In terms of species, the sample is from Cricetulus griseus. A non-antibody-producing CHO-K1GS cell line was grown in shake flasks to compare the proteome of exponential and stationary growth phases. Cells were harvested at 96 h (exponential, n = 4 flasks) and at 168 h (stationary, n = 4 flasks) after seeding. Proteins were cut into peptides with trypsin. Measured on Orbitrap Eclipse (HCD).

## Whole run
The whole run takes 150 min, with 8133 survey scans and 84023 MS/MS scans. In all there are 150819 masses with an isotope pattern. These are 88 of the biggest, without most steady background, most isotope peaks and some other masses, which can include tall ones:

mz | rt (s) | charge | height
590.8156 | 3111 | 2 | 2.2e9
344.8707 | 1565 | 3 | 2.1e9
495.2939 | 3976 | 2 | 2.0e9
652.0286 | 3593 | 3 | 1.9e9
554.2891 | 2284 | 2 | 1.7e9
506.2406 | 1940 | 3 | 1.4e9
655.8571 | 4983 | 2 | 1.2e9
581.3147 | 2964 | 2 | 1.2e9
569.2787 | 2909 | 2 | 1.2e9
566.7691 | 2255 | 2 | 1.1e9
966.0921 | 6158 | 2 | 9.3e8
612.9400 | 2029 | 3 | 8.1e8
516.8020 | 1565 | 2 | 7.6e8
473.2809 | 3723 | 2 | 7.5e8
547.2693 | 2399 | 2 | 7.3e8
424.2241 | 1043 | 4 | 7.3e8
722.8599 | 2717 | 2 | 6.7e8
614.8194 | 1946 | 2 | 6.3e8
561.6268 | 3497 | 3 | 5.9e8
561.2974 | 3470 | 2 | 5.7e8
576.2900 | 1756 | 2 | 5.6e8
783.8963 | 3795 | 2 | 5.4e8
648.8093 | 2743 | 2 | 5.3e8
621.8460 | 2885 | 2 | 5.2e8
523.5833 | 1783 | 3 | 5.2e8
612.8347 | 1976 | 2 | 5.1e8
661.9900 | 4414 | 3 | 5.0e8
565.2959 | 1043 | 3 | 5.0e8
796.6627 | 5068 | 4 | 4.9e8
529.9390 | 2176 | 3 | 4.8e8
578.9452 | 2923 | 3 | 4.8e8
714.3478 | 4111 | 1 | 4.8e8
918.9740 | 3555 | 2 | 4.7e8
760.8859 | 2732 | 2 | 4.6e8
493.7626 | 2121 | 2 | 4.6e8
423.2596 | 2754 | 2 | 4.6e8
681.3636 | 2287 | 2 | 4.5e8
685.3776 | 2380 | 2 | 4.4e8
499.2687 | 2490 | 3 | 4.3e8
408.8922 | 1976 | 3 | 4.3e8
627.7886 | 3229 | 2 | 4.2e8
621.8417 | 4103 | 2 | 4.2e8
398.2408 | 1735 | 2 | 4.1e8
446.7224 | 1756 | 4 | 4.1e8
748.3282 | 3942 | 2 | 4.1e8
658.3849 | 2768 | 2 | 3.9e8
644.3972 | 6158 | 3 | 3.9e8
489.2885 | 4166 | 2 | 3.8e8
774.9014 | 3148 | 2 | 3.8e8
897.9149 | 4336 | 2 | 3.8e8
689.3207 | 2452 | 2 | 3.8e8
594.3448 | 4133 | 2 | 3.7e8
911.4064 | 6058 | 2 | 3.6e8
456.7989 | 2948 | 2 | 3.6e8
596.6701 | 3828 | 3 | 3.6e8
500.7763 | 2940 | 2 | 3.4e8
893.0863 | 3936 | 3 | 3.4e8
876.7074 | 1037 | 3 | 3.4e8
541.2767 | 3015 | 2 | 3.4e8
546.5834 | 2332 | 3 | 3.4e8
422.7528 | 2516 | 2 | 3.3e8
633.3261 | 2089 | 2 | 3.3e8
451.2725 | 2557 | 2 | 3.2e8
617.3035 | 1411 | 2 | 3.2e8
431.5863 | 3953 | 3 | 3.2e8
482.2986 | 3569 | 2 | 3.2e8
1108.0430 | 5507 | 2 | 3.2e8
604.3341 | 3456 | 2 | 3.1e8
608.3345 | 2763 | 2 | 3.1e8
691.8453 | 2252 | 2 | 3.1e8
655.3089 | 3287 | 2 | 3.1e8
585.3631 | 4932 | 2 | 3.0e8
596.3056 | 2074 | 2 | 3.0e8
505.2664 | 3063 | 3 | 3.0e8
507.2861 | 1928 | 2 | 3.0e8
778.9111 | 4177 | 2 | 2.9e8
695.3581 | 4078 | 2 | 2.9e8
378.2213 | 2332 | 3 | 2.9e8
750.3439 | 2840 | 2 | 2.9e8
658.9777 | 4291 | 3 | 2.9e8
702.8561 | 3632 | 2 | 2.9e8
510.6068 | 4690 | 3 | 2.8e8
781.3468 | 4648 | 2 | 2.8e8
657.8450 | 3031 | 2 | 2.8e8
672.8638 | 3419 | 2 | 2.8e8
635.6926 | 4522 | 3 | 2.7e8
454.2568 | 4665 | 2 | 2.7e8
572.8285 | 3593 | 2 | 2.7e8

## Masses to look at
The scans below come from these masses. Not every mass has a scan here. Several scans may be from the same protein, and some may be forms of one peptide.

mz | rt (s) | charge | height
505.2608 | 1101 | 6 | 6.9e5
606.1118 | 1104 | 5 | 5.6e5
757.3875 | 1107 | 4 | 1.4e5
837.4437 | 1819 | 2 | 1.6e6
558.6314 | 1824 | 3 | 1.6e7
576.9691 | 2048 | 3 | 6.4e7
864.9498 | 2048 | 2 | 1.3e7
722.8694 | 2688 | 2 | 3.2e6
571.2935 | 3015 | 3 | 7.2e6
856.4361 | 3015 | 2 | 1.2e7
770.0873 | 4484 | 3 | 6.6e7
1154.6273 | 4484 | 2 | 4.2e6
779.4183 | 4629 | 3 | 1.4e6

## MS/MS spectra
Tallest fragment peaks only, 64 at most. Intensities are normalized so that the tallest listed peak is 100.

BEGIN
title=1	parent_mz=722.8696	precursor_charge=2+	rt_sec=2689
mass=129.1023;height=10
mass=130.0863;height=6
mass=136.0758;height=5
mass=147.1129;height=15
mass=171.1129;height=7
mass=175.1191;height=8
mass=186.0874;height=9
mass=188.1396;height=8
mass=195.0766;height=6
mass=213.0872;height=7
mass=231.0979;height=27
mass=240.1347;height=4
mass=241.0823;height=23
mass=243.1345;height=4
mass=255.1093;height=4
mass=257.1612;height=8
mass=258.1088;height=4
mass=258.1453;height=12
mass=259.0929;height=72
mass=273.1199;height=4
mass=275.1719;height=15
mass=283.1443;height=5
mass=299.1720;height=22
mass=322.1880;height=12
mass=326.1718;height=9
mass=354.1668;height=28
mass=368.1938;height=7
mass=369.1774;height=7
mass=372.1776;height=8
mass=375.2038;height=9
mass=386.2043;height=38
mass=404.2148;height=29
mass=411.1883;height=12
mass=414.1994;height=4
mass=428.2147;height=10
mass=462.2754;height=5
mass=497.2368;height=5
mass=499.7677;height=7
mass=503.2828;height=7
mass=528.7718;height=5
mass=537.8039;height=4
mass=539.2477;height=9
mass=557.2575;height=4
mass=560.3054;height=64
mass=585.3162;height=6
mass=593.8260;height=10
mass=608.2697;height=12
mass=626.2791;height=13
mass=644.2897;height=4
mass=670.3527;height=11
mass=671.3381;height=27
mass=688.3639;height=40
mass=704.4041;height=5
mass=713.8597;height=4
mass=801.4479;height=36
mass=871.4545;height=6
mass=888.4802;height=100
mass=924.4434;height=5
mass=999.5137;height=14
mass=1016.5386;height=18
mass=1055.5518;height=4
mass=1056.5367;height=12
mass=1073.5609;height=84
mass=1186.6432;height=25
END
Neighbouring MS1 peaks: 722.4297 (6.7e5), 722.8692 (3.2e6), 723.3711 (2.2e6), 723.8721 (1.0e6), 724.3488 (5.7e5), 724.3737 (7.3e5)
Peptide call: EELGQSLQGVEQK - very strong, 99%
Source protein: Cytoskeleton-associated protein 4 isoform X2 (Ckap4, A0A9J7F639)
Peak annotations: y1-H2O+ 129.1023, y1-NH3+ 130.0863, y1+ 147.1129, internal-LG 171.1129, internal-GQ 186.0874, a2+ 231.0979, b2-H2O+ 241.0823, internal-EL 243.1345, internal-GQS-H2O 255.1093, y2-H2O+ 257.1612, internal-EQ 258.1088, y2-NH3+ 258.1453, b2+ 259.0929, internal-GQS 273.1199, y2+ 275.1719, internal-LGQ 299.1720, b3-H2O+ 354.1668, b3+ 372.1776, y3-H2O+ 386.2043, y3+ 404.2148, b4-H2O+ 411.1883, internal-QGVE 414.1994, internal-ELGQ 428.2147, y9-H2O++ 499.7677, y4+ 503.2828, y10-NH3++ 528.7718, b5-H2O+ 539.2477, b5+ 557.2575, y5+ 560.3054, y11-NH3++ 585.3162, y11++ 593.8260, b6-H2O+ 626.2791, b6+ 644.2897, y6-H2O+ 670.3527, y6-NH3+ 671.3381, y6+ 688.3639, p-H2O++ 713.8597, y7+ 801.4479, y8-NH3+ 871.4545, y8+ 888.4802, b9-H2O+ 924.4434, y9-NH3+ 999.5137, y9+ 1016.5386, y10-H2O+ 1055.5518, y10-NH3+ 1056.5367, y10+ 1073.5609, y11+ 1186.6432

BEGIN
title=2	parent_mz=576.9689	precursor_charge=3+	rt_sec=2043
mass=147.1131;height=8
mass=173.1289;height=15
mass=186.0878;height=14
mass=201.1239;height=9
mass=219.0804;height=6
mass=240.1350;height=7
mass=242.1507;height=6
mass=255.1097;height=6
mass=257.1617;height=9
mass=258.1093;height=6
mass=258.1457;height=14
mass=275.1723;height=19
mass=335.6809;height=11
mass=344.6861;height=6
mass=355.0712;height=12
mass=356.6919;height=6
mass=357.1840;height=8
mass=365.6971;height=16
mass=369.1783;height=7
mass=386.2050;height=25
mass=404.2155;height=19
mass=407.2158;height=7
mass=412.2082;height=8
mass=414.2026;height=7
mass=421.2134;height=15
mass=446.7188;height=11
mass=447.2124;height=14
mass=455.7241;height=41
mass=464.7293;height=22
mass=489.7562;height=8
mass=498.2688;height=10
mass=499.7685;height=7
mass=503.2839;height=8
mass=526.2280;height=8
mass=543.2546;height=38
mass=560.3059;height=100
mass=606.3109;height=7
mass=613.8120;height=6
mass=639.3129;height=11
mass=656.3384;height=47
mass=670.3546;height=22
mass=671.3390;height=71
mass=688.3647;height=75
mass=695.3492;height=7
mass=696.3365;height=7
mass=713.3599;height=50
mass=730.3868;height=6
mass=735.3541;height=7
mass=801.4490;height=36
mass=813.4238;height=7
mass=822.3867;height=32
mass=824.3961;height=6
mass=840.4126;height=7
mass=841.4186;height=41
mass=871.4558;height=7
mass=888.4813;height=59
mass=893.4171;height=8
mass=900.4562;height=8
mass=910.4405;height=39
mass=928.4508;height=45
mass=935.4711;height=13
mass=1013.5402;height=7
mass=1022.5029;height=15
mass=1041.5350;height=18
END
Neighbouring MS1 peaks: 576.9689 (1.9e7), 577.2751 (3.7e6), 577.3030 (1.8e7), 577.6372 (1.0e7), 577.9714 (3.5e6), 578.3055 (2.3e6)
Compared with scan 1, the neutral mass is about 284.16 Da heavier. Shared peaks include scan 1's y1+, y2+, y3+, y4+, y5+, y6+, y7+ and y8+. Shifted by that mass: that scan's b2+ to 543.2546 (b4+ here), b3+ to 656.3384 (b5+ here), b5+ to 841.4186 (b7+ here), b6+ to 928.4508 (b8+ here).
Peptide call: QREELGQSLQGVEQK - very strong, 99%
Source protein: Cytoskeleton-associated protein 4 isoform X2 (Ckap4, A0A9J7F639)
Peak annotations: y1+ 147.1131, internal-SL-CO 173.1289, internal-GQ 186.0878, internal-SL 201.1239, internal-LQ 242.1507, y2-H2O+ 257.1617, internal-EQ 258.1093, y2-NH3+ 258.1457, y2+ 275.1723, y6-H2O++ 335.6809, y6++ 344.6861, b6++ 357.1840, y3-H2O+ 386.2050, y3+ 404.2155, b7-H2O++ 412.2082, internal-QGVE 414.2026, b7++ 421.2134, b8-H2O++ 455.7241, b8++ 464.7293, y9-H2O++ 499.7685, y4+ 503.2839, b4-NH3+ 526.2280, b4+ 543.2546, y5+ 560.3059, b11++ 613.8120, b5-NH3+ 639.3129, b5+ 656.3384, y6-H2O+ 670.3546, y6-NH3+ 671.3390, y6+ 688.3647, b6-H2O+ 695.3492, b6-NH3+ 696.3365, b6+ 713.3599, y7+ 801.4490, a7+ 813.4238, b7-NH3+ 824.3961, b7+ 841.4186, y8-NH3+ 871.4558, y8+ 888.4813, a8+ 900.4562, b8-H2O+ 910.4405, b8+ 928.4508, a9+ 1013.5402, b9+ 1041.5350

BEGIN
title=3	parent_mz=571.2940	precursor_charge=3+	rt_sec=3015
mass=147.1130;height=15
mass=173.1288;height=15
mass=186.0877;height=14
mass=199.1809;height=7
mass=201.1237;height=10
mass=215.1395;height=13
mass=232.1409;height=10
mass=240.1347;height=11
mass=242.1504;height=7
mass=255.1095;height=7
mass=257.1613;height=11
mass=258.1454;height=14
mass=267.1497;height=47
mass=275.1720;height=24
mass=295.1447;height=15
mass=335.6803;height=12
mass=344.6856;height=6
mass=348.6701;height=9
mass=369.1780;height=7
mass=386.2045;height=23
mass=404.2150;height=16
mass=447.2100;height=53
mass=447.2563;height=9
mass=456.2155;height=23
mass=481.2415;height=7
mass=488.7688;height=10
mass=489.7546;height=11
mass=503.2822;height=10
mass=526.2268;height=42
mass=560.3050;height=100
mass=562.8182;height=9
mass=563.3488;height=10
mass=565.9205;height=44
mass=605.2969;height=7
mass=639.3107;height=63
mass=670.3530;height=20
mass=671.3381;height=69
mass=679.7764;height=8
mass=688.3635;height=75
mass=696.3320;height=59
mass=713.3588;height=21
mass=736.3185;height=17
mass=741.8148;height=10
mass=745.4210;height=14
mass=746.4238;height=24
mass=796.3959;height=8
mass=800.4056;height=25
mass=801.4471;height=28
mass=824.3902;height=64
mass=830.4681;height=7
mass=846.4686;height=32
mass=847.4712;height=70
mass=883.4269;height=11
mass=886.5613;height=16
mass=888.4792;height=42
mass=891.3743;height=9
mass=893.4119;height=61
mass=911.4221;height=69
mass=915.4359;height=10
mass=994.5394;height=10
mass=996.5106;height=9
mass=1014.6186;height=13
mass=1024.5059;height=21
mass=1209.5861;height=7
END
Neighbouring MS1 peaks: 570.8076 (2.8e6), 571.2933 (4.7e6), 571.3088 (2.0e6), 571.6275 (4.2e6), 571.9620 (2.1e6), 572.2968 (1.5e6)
Relative to scan 2, the neutral mass is about 17.02 Da lighter. The peaks in common include scan 2's y2+, y3+, y4+, y5+, y6+, y6++, y7+ and y8+. Moved by the same mass, divided by the ion's charge: that scan's b4+ to 526.2268, b5+ to 639.3107, b6+ to 696.3320, b6++ to 348.6701, b7+ to 824.3902.
Peptide call: [Gln->pyro-Glu]-QREELGQSLQGVEQK - very strong, 99%
Source protein: Cytoskeleton-associated protein 4 isoform X2 (Ckap4, A0A9J7F639)
Peak annotations: y1+ 147.1130, internal-SL-CO 173.1288, internal-GQ 186.0877, internal-SL 201.1237, internal-LQ 242.1504, y2-H2O+ 257.1613, y2-NH3+ 258.1454, y2+ 275.1720, y6-H2O++ 335.6803, y6++ 344.6856, b6++ 348.6701, y3-H2O+ 386.2045, y3+ 404.2150, b8-H2O++ 447.2100, b8++ 456.2155, y4+ 503.2822, b4+ 526.2268, y5+ 560.3050, b11++ 605.2969, b5+ 639.3107, y6-H2O+ 670.3530, y6-NH3+ 671.3381, y6+ 688.3635, b6+ 696.3320, a7+ 796.3959, y7+ 801.4471, b7+ 824.3902, a8+ 883.4269, y8+ 888.4792, b8-H2O+ 893.4119, b8+ 911.4221, a9+ 996.5106, b9+ 1024.5059, b11+ 1209.5861

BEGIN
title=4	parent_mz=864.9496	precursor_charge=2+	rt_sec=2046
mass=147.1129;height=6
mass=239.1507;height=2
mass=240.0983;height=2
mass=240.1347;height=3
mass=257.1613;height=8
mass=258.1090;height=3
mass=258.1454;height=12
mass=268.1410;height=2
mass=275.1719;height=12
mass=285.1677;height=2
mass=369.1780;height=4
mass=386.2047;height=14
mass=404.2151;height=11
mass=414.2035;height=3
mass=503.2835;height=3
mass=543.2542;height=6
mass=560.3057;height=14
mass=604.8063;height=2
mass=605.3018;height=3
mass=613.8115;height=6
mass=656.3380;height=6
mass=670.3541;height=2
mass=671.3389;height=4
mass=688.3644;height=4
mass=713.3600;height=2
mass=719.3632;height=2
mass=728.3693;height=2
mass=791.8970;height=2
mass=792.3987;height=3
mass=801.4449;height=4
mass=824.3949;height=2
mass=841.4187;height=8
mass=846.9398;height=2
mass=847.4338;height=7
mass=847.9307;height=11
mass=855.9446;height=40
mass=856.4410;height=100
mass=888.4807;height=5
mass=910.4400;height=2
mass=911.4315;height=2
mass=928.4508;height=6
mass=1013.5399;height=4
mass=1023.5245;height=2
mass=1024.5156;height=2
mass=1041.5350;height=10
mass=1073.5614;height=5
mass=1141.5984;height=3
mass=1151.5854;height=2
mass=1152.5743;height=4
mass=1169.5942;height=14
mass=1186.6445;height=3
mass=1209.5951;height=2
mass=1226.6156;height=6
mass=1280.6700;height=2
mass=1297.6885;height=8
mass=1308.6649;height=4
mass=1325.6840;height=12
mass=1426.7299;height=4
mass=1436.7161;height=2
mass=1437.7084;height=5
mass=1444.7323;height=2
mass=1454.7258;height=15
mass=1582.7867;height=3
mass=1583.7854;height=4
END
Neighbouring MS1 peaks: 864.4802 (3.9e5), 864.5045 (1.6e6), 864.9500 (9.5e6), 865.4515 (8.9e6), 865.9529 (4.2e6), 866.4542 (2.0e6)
Same neutral mass as scan 2, at another charge and at about the same time. Shared peaks include scan 2's y1+, y2+, y3+, y4+, y5+, y6+, y7+ and y8+.
Peptide call: QREELGQSLQGVEQK - very strong, 99%
Source protein: Cytoskeleton-associated protein 4 isoform X2 (Ckap4, A0A9J7F639)
Peak annotations: y1+ 147.1129, internal-EQ-H2O 240.0983, y2-H2O+ 257.1613, internal-EQ 258.1090, y2-NH3+ 258.1454, b2-NH3+ 268.1410, y2+ 275.1719, b2+ 285.1677, y3-H2O+ 386.2047, y3+ 404.2151, y4+ 503.2835, b4+ 543.2542, y5+ 560.3057, b11-H2O++ 604.8063, b11-NH3++ 605.3018, b11++ 613.8115, b5+ 656.3380, y6-H2O+ 670.3541, y6-NH3+ 671.3389, y6+ 688.3644, b6+ 713.3600, b14++ 791.8970, b14++ isotope 792.3987, y7+ 801.4449, b7-NH3+ 824.3949, b7+ 841.4187, p-H2O++ 855.9446, p-NH3++ 856.4410, y8+ 888.4807, b8-H2O+ 910.4400, b8-NH3+ 911.4315, b8+ 928.4508, a9+ 1013.5399, b9-H2O+ 1023.5245, b9-NH3+ 1024.5156, b9+ 1041.5350, y10+ 1073.5614, a10+ 1141.5984, b10-H2O+ 1151.5854, b10-NH3+ 1152.5743, b10+ 1169.5942, y11+ 1186.6445, b11-NH3+ 1209.5951, b11+ 1226.6156, y12-H2O+ 1297.6885, b12-NH3+ 1308.6649, b12+ 1325.6840, y13-H2O+ 1426.7299, b13-H2O+ 1436.7161, b13-NH3+ 1437.7084, y13+ 1444.7323, b13+ 1454.7258, b14+ 1582.7867, b14+ isotope 1583.7854

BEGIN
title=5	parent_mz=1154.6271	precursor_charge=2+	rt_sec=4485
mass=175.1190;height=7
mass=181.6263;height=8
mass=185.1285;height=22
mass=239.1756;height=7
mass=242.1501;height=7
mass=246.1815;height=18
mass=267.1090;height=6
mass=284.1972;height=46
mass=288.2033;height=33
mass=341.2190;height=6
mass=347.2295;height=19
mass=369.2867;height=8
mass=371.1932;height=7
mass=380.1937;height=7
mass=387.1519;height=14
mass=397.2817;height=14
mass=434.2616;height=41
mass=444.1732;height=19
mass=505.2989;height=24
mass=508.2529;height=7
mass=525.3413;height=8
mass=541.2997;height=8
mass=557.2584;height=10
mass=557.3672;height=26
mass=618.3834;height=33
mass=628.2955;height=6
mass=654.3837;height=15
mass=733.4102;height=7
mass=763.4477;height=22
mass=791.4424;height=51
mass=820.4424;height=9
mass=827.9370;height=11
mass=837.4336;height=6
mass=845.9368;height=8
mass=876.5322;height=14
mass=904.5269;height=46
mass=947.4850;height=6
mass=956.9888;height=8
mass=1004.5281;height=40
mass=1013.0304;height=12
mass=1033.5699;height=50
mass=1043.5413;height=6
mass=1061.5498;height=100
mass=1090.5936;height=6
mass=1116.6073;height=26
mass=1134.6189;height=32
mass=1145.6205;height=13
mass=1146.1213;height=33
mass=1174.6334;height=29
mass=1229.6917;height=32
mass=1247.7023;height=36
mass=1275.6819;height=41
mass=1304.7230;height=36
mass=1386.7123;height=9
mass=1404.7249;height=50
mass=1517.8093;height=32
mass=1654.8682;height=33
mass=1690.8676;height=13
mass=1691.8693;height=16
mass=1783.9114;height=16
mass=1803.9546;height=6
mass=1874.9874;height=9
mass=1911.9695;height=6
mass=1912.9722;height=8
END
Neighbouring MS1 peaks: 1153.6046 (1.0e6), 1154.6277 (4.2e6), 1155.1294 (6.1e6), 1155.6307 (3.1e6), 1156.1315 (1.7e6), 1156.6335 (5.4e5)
Peptide call: LAVLQEHLETLGPSSDLASTVK - very strong, 99%
Source protein: a variant or close relative of Cytoskeleton-associated protein 4 isoform X2 (Ckap4, A0A9J7F639)
Peak annotations: b2+ 185.1285, internal-LQ 242.1501, y2+ 246.1815, internal-EH 267.1090, b3+ 284.1972, internal-VLQ 341.2190, y3+ 347.2295, a4+ 369.2867, internal-LQE 371.1932, internal-EHL 380.1937, internal-PSSD 387.1519, b4+ 397.2817, y4+ 434.2616, y5+ 505.2989, internal-LQEH 508.2529, b5+ 525.3413, y6+ 618.3834, b6+ 654.3837, y7+ 733.4102, a7+ 763.4477, b7+ 791.4424, y8+ 820.4424, y16++ 827.9370, b16++ 845.9368, a8+ 876.5322, b8+ 904.5269, y18-H2O++ 947.4850, y10+ 1004.5281, y19++ 1013.0304, b9+ 1033.5699, y11-H2O+ 1043.5413, y11+ 1061.5498, b10-H2O+ 1116.6073, b10+ 1134.6189, p-H2O++ 1145.6205, p-NH3++ 1146.1213, y12+ 1174.6334, b11-H2O+ 1229.6917, b11+ 1247.7023, y13+ 1275.6819, b12+ 1304.7230, y14-H2O+ 1386.7123, y14+ 1404.7249, y15+ 1517.8093, y16+ 1654.8682, b16+ 1690.8676, b16+ isotope 1691.8693, y17+ 1783.9114, b17+ 1803.9546, b18+ 1874.9874, y18+ 1911.9695, y18+ isotope 1912.9722

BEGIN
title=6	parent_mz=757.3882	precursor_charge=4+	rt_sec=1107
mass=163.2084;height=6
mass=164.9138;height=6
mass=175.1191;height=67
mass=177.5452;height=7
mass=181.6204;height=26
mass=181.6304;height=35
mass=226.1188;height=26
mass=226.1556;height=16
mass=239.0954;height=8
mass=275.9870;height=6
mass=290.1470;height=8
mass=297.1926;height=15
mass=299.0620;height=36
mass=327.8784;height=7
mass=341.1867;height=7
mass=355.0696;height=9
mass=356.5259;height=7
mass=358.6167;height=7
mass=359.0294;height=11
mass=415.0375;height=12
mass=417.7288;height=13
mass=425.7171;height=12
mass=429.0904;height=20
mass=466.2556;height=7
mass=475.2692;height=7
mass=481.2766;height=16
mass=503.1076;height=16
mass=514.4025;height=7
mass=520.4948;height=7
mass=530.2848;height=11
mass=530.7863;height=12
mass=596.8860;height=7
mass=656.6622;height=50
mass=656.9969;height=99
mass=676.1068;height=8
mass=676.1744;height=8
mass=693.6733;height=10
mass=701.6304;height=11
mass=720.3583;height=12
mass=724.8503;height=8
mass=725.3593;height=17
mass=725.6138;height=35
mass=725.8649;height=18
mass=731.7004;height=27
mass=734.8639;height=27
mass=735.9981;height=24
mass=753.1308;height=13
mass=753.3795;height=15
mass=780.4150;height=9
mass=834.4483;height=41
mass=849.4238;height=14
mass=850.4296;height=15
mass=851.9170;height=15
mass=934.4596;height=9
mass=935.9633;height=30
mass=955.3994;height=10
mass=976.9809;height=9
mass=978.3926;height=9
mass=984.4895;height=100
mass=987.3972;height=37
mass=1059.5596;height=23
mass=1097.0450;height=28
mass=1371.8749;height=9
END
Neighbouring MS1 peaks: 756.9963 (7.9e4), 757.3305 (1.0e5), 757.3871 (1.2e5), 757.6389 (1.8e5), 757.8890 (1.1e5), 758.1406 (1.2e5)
Peptide call: KPPSAPQQPQPPAPHPQQQHPQNQAHR - strong, 90%
Source protein: Cytoskeleton-associated protein 4 isoform X2 (Ckap4, A0A9J7F639)
Peak annotations: y1+ 175.1191, internal-PQ 226.1188, b2+ 226.1556, b8++ 417.7288, y7++ 425.7171, b9++ 466.2556, b5+ 481.2766, b10++ 530.2848, b10++ isotope 530.7863, y17+++ 656.6622, y17+++ isotope 656.9969, y26++++ 725.3593, y26++++ isotope 725.6138, y26++++ 2nd isotope 725.8649, y19+++ 731.7004, y12++ 734.8639, p-NH3++++ 753.1308, y6+ 753.3795, b8+ 834.4483, y22+++ 849.4238, y7+ 850.4296, y14++ 851.9170, y25+++ 934.4596, y16++ 935.9633, y17++ 984.4895, b10+ 1059.5596, y19++ 1097.0450

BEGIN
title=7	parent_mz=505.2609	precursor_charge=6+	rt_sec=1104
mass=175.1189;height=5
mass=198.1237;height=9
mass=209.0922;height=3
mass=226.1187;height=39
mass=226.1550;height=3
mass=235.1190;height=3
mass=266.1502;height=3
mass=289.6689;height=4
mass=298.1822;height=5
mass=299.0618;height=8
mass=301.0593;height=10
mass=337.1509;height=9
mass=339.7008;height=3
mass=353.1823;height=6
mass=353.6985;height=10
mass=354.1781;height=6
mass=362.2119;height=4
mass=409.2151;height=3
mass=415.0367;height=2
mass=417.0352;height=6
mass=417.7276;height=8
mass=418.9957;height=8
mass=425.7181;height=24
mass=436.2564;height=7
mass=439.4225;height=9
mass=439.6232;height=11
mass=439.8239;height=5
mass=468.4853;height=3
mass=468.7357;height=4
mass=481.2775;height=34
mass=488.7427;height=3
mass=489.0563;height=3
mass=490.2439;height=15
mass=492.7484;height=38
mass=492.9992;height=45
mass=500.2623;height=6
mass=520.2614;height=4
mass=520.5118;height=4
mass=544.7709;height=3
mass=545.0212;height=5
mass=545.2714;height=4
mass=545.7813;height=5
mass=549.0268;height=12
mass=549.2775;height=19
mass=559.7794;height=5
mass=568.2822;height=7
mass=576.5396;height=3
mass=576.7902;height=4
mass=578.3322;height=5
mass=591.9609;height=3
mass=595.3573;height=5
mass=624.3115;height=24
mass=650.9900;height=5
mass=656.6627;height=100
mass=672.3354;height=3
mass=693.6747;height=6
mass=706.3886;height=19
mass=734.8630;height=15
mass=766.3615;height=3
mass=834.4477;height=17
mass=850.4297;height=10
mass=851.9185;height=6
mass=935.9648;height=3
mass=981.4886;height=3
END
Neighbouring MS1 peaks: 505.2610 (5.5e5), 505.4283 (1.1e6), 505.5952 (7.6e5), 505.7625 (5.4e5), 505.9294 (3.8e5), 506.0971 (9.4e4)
The same neutral mass as scan 6, in a different charge state and at about the same time. The peaks in common include scan 6's b8++, y1+, y7+, y7++, y12++, y14++, y16++ and y17+++.
Peptide call: KPPSAPQQPQPPAPHPQQQHPQNQAHR - strong, 90%
Source protein: Cytoskeleton-associated protein 4 isoform X2 (Ckap4, A0A9J7F639)
Peak annotations: y1+ 175.1189, internal-PQ-CO 198.1237, internal-PQ 226.1187, b2+ 226.1550, internal-PH 235.1190, internal-PPA 266.1502, b6++ 289.6689, internal-PPSA 353.1823, b7++ 353.6985, internal-PQQ 354.1781, b8-NH3++ 409.2151, b8++ 417.7276, y7++ 425.7181, b5+ 481.2775, y12+++ 490.2439, internal-PPAPH 500.2623, y14+++ 568.2822, b6+ 578.3322, y15+++ 591.9609, y16+++ 624.3115, y17+++ 656.6627, b7+ 706.3886, y12++ 734.8630, b8+ 834.4477, y7+ 850.4297, y14++ 851.9185, y16++ 935.9648

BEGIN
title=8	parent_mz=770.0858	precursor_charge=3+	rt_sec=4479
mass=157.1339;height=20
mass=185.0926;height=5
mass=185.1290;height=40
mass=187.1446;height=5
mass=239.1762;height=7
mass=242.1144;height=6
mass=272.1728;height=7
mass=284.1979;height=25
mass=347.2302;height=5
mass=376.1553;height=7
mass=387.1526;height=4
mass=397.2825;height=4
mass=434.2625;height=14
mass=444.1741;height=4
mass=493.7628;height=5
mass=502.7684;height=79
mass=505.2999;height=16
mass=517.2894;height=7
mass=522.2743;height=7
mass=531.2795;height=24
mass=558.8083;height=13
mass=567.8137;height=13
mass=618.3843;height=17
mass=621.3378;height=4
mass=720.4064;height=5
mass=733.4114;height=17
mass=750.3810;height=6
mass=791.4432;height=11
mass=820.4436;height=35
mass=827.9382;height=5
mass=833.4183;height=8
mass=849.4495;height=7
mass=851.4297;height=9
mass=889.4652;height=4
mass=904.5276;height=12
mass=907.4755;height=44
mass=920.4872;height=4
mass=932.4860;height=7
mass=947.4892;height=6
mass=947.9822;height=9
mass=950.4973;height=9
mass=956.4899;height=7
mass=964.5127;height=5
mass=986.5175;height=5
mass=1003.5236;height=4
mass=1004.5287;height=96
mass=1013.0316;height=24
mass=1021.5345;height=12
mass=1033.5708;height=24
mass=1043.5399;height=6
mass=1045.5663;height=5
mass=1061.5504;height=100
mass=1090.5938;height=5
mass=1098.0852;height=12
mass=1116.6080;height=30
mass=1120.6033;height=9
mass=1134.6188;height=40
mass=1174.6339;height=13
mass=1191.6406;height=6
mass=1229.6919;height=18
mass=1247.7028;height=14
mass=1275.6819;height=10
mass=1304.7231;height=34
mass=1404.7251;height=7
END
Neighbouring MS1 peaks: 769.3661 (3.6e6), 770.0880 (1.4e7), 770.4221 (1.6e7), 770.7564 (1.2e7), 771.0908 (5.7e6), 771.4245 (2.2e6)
Same neutral mass as scan 5, in a different charge state and at about the same time. The peaks in common include that scan's y8+, y10+, y11+, y12+, y13+, y14+, y16++ and y19++.
Peptide call: LAVLQEHLETLGPSSDLASTVK - very strong, 99%
Source protein: a variant or close relative of Cytoskeleton-associated protein 4 isoform X2 (Ckap4, A0A9J7F639)
Peak annotations: a2+ 157.1339, internal-PS 185.0926, b2+ 185.1290, internal-GPS 242.1144, b3+ 284.1979, y3+ 347.2302, internal-PSSD 387.1526, b4+ 397.2825, y4+ 434.2625, y10-H2O++ 493.7628, y10++ 502.7684, y5+ 505.2999, b9++ 517.2894, y11-H2O++ 522.2743, y11++ 531.2795, b10-H2O++ 558.8083, b10++ 567.8137, y6+ 618.3843, y7+ 733.4114, b7+ 791.4432, y8+ 820.4436, y16++ 827.9382, y9-H2O+ 889.4652, b8+ 904.5276, y9+ 907.4755, y18-H2O++ 947.4892, y18-NH3++ 947.9822, y18++ 956.4899, y10-H2O+ 986.5175, y10+ 1004.5287, y19++ 1013.0316, b9+ 1033.5708, y11-H2O+ 1043.5399, y11+ 1061.5504, y21++ 1098.0852, b10-H2O+ 1116.6080, b10+ 1134.6188, y12+ 1174.6339, b11-H2O+ 1229.6919, b11+ 1247.7028, y13+ 1275.6819, b12+ 1304.7231, y14+ 1404.7251

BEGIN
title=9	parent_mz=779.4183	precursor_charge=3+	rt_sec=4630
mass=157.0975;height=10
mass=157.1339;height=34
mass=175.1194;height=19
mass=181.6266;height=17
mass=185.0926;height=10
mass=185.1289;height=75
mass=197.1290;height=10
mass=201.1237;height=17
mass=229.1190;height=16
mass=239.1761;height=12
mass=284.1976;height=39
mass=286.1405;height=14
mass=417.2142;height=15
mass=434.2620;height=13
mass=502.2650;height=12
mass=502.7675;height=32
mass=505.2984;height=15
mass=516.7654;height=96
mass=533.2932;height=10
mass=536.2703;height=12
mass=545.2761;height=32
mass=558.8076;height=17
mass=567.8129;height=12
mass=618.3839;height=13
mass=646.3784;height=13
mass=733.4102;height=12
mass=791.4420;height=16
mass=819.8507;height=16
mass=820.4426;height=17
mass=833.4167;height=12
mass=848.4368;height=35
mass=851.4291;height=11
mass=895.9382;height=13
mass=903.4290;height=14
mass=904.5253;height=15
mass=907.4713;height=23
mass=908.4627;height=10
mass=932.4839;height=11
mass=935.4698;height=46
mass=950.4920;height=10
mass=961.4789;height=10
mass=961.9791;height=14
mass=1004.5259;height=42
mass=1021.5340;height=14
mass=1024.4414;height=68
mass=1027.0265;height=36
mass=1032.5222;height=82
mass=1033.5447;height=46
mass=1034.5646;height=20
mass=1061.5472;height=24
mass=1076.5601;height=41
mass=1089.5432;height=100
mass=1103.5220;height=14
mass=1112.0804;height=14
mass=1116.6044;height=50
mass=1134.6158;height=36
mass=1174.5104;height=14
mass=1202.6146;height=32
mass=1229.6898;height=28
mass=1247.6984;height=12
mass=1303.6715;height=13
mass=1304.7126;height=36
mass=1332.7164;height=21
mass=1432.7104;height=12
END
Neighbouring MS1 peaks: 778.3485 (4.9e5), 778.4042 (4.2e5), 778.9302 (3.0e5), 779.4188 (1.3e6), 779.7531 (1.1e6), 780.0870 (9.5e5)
Peptide call: LAVLQEHLETLGPSS[Formyl]DLASTVK - weak, 45%; or LAVLQEHLETLGPS[Formyl]SDLASTVK - weak, 45%
The fragments leave the site open.
Source protein: a variant or close relative of Cytoskeleton-associated protein 4 isoform X2 (Ckap4, A0A9J7F639)
Peak annotations, taking the likeliest candidate: internal-PS-CO 157.0975, a2+ 157.1339, internal-PS 185.0926, b2+ 185.1289, internal-TV 201.1237, internal-DL 229.1190, b3+ 284.1976, y4+ 434.2620, y5+ 505.2984, y10++ 516.7654, y11-H2O++ 536.2703, y11++ 545.2761, b10-H2O++ 558.8076, b10++ 567.8129, y6+ 618.3839, y7+ 733.4102, b7+ 791.4420, y16-NH3++ 833.4167, y8+ 848.4368, b16-NH3++ 851.4291, b8+ 904.5253, b17-H2O++ 907.4713, y9+ 935.4698, y18-H2O++ 961.4789, y18-NH3++ 961.9791, y19++ 1027.0265, y10+ 1032.5222, y20++ 1076.5601, y11+ 1089.5432, y21++ 1112.0804, b10-H2O+ 1116.6044, b10+ 1134.6158, b11-H2O+ 1229.6898, b11+ 1247.6984, y13+ 1303.6715, b12+ 1304.7126, y14+ 1432.7104

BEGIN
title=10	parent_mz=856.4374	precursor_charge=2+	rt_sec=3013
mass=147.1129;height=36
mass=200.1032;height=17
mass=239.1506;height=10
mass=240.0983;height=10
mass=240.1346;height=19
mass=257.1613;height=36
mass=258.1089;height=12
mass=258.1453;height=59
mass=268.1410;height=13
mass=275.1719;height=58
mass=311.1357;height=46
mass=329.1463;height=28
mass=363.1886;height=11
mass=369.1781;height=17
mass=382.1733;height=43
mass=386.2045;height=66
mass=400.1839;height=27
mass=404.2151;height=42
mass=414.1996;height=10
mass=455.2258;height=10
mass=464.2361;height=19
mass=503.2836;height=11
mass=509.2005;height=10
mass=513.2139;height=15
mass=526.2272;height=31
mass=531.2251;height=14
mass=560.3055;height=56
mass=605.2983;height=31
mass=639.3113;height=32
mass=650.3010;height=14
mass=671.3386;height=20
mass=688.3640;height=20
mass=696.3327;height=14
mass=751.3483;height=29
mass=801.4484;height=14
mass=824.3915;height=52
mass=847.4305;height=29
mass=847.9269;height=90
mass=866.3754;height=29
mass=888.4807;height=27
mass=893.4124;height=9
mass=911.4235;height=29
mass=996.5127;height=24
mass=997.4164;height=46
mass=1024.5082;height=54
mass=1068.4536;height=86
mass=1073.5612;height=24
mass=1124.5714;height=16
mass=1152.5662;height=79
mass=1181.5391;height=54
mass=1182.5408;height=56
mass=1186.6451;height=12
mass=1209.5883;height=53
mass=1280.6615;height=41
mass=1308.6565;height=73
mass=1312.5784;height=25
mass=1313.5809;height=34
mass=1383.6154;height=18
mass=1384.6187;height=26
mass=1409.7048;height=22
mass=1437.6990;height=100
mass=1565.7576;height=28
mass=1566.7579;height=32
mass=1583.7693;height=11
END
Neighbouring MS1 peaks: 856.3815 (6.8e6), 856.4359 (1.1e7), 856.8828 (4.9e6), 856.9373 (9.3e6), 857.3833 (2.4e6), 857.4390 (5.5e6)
The same neutral mass as scan 3, in a different charge state and at about the same time. Shared peaks include that scan's y1+, y2+, y3+, y4+, y5+, y6+, y7+ and y8+.
Peptide call: [Gln->pyro-Glu]-QREELGQSLQGVEQK - very strong, 99%
Source protein: Cytoskeleton-associated protein 4 isoform X2 (Ckap4, A0A9J7F639)
Peak annotations: y1+ 147.1129, internal-EQ-H2O 240.0983, y2-H2O+ 257.1613, internal-EQ 258.1089, y2-NH3+ 258.1453, b2+ 268.1410, y2+ 275.1719, y3-H2O+ 386.2045, y3+ 404.2151, internal-QGVE 414.1996, y4+ 503.2836, b4-NH3+ 509.2005, b4+ 526.2272, y5+ 560.3055, b11++ 605.2983, b5+ 639.3113, y6-NH3+ 671.3386, y6+ 688.3640, b6+ 696.3327, y7+ 801.4484, b7+ 824.3915, p-H2O++ 847.4305, p-NH3++ 847.9269, y8+ 888.4807, b8-H2O+ 893.4124, b8+ 911.4235, a9+ 996.5127, b9+ 1024.5082, y10+ 1073.5612, a10+ 1124.5714, b10+ 1152.5662, y11+ 1186.6451, b11+ 1209.5883, a12+ 1280.6615, b12+ 1308.6565, a13+ 1409.7048, b13+ 1437.6990, b14+ 1565.7576, b14+ isotope 1566.7579
Another precursor seems to contribute: EAQAMLAMDTGETSEK, charge 2, m/z 856.38; its peaks: b3+ 329.1463, y3+ 363.1886, b4+ 400.1839, y4+ 464.2361, b5+ 531.2251, y6+ 650.3010, y7+ 751.3483, y8+ 866.3754, y9+ 997.4164, y10+ 1068.4536, y11+ 1181.5391, y12+ 1312.5784, y13+ 1383.6154

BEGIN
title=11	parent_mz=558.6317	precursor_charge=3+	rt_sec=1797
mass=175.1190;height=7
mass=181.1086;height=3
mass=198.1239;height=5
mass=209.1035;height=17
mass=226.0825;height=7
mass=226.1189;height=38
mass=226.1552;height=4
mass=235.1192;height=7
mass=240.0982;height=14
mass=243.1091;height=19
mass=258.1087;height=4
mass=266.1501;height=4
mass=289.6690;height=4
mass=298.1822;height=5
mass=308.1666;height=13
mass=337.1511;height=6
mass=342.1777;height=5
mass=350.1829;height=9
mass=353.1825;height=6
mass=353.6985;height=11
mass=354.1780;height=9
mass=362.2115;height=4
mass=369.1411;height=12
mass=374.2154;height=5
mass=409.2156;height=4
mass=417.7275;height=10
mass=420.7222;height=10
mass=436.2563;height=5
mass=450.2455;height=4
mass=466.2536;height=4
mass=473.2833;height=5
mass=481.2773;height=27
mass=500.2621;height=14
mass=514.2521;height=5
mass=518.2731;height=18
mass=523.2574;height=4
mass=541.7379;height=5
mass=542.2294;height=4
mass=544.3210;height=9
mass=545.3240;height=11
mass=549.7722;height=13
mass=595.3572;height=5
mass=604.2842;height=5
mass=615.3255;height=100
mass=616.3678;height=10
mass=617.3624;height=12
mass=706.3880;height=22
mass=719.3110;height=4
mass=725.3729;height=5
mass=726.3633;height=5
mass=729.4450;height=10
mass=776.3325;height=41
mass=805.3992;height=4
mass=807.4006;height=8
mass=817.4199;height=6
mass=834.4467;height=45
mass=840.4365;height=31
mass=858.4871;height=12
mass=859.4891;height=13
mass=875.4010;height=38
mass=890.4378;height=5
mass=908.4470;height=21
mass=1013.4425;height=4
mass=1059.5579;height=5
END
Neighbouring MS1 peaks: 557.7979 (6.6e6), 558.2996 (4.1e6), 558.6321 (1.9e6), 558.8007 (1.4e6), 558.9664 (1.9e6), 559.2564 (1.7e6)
Relative to scan 7, this peptide measures about 1352.65 Da lighter. Recurring here: scan 7's b2+, b5+, b6++, b7+, b7++, b8+ and b8++.
Peptide call: KPPSAPQQPQPPAPHP - very strong, 99%
Source protein: Cytoskeleton-associated protein 4 isoform X2 (Ckap4, A0A9J7F639)
Peak annotations: internal-PQ-CO 198.1239, internal-PQ 226.1189, b2+ 226.1552, y2-H2O+ 235.1192, internal-PPA 266.1501, b6++ 289.6690, y6++ 308.1666, y3+ 350.1829, internal-PPSA 353.1825, b7++ 353.6985, internal-PQQ 354.1780, b8-NH3++ 409.2156, b8++ 417.7275, y8++ 420.7222, b9++ 466.2536, b5+ 481.2773, internal-PPAPH 500.2621, y5+ 518.2731, y6+ 615.3255, b7+ 706.3880, y7-NH3+ 726.3633, b8-NH3+ 817.4199, b8+ 834.4467, y8+ 840.4365, b10+ 1059.5579

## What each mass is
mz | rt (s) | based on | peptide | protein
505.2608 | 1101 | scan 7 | KPPSAPQQPQPPAPHPQQQHPQNQAHR | Ckap4
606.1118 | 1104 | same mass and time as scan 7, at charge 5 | KPPSAPQQPQPPAPHPQQQHPQNQAHR | Ckap4
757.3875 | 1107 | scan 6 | KPPSAPQQPQPPAPHPQQQHPQNQAHR | Ckap4
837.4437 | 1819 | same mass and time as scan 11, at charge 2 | KPPSAPQQPQPPAPHP | Ckap4
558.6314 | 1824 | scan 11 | KPPSAPQQPQPPAPHP | Ckap4
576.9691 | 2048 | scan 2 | QREELGQSLQGVEQK | Ckap4
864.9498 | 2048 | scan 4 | QREELGQSLQGVEQK | Ckap4
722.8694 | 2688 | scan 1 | EELGQSLQGVEQK | Ckap4
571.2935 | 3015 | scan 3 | [Gln->pyro-Glu]-QREELGQSLQGVEQK | Ckap4
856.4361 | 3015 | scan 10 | [Gln->pyro-Glu]-QREELGQSLQGVEQK | Ckap4
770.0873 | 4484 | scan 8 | LAVLQEHLETLGPSSDLASTVK | a variant or close relative of Ckap4
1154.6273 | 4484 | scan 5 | LAVLQEHLETLGPSSDLASTVK | a variant or close relative of Ckap4
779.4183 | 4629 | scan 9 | LAVLQEHLETLGPSS[Formyl]DLASTVK (site uncertain) | a variant or close relative of Ckap4

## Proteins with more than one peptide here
- Scans 1, 2, 3, 4, 5, 6, 7, 8, 9, 10 and 11: 5 peptides of Cytoskeleton-associated protein 4 isoform X2 (Ckap4, A0A9J7F639) or of its close relatives.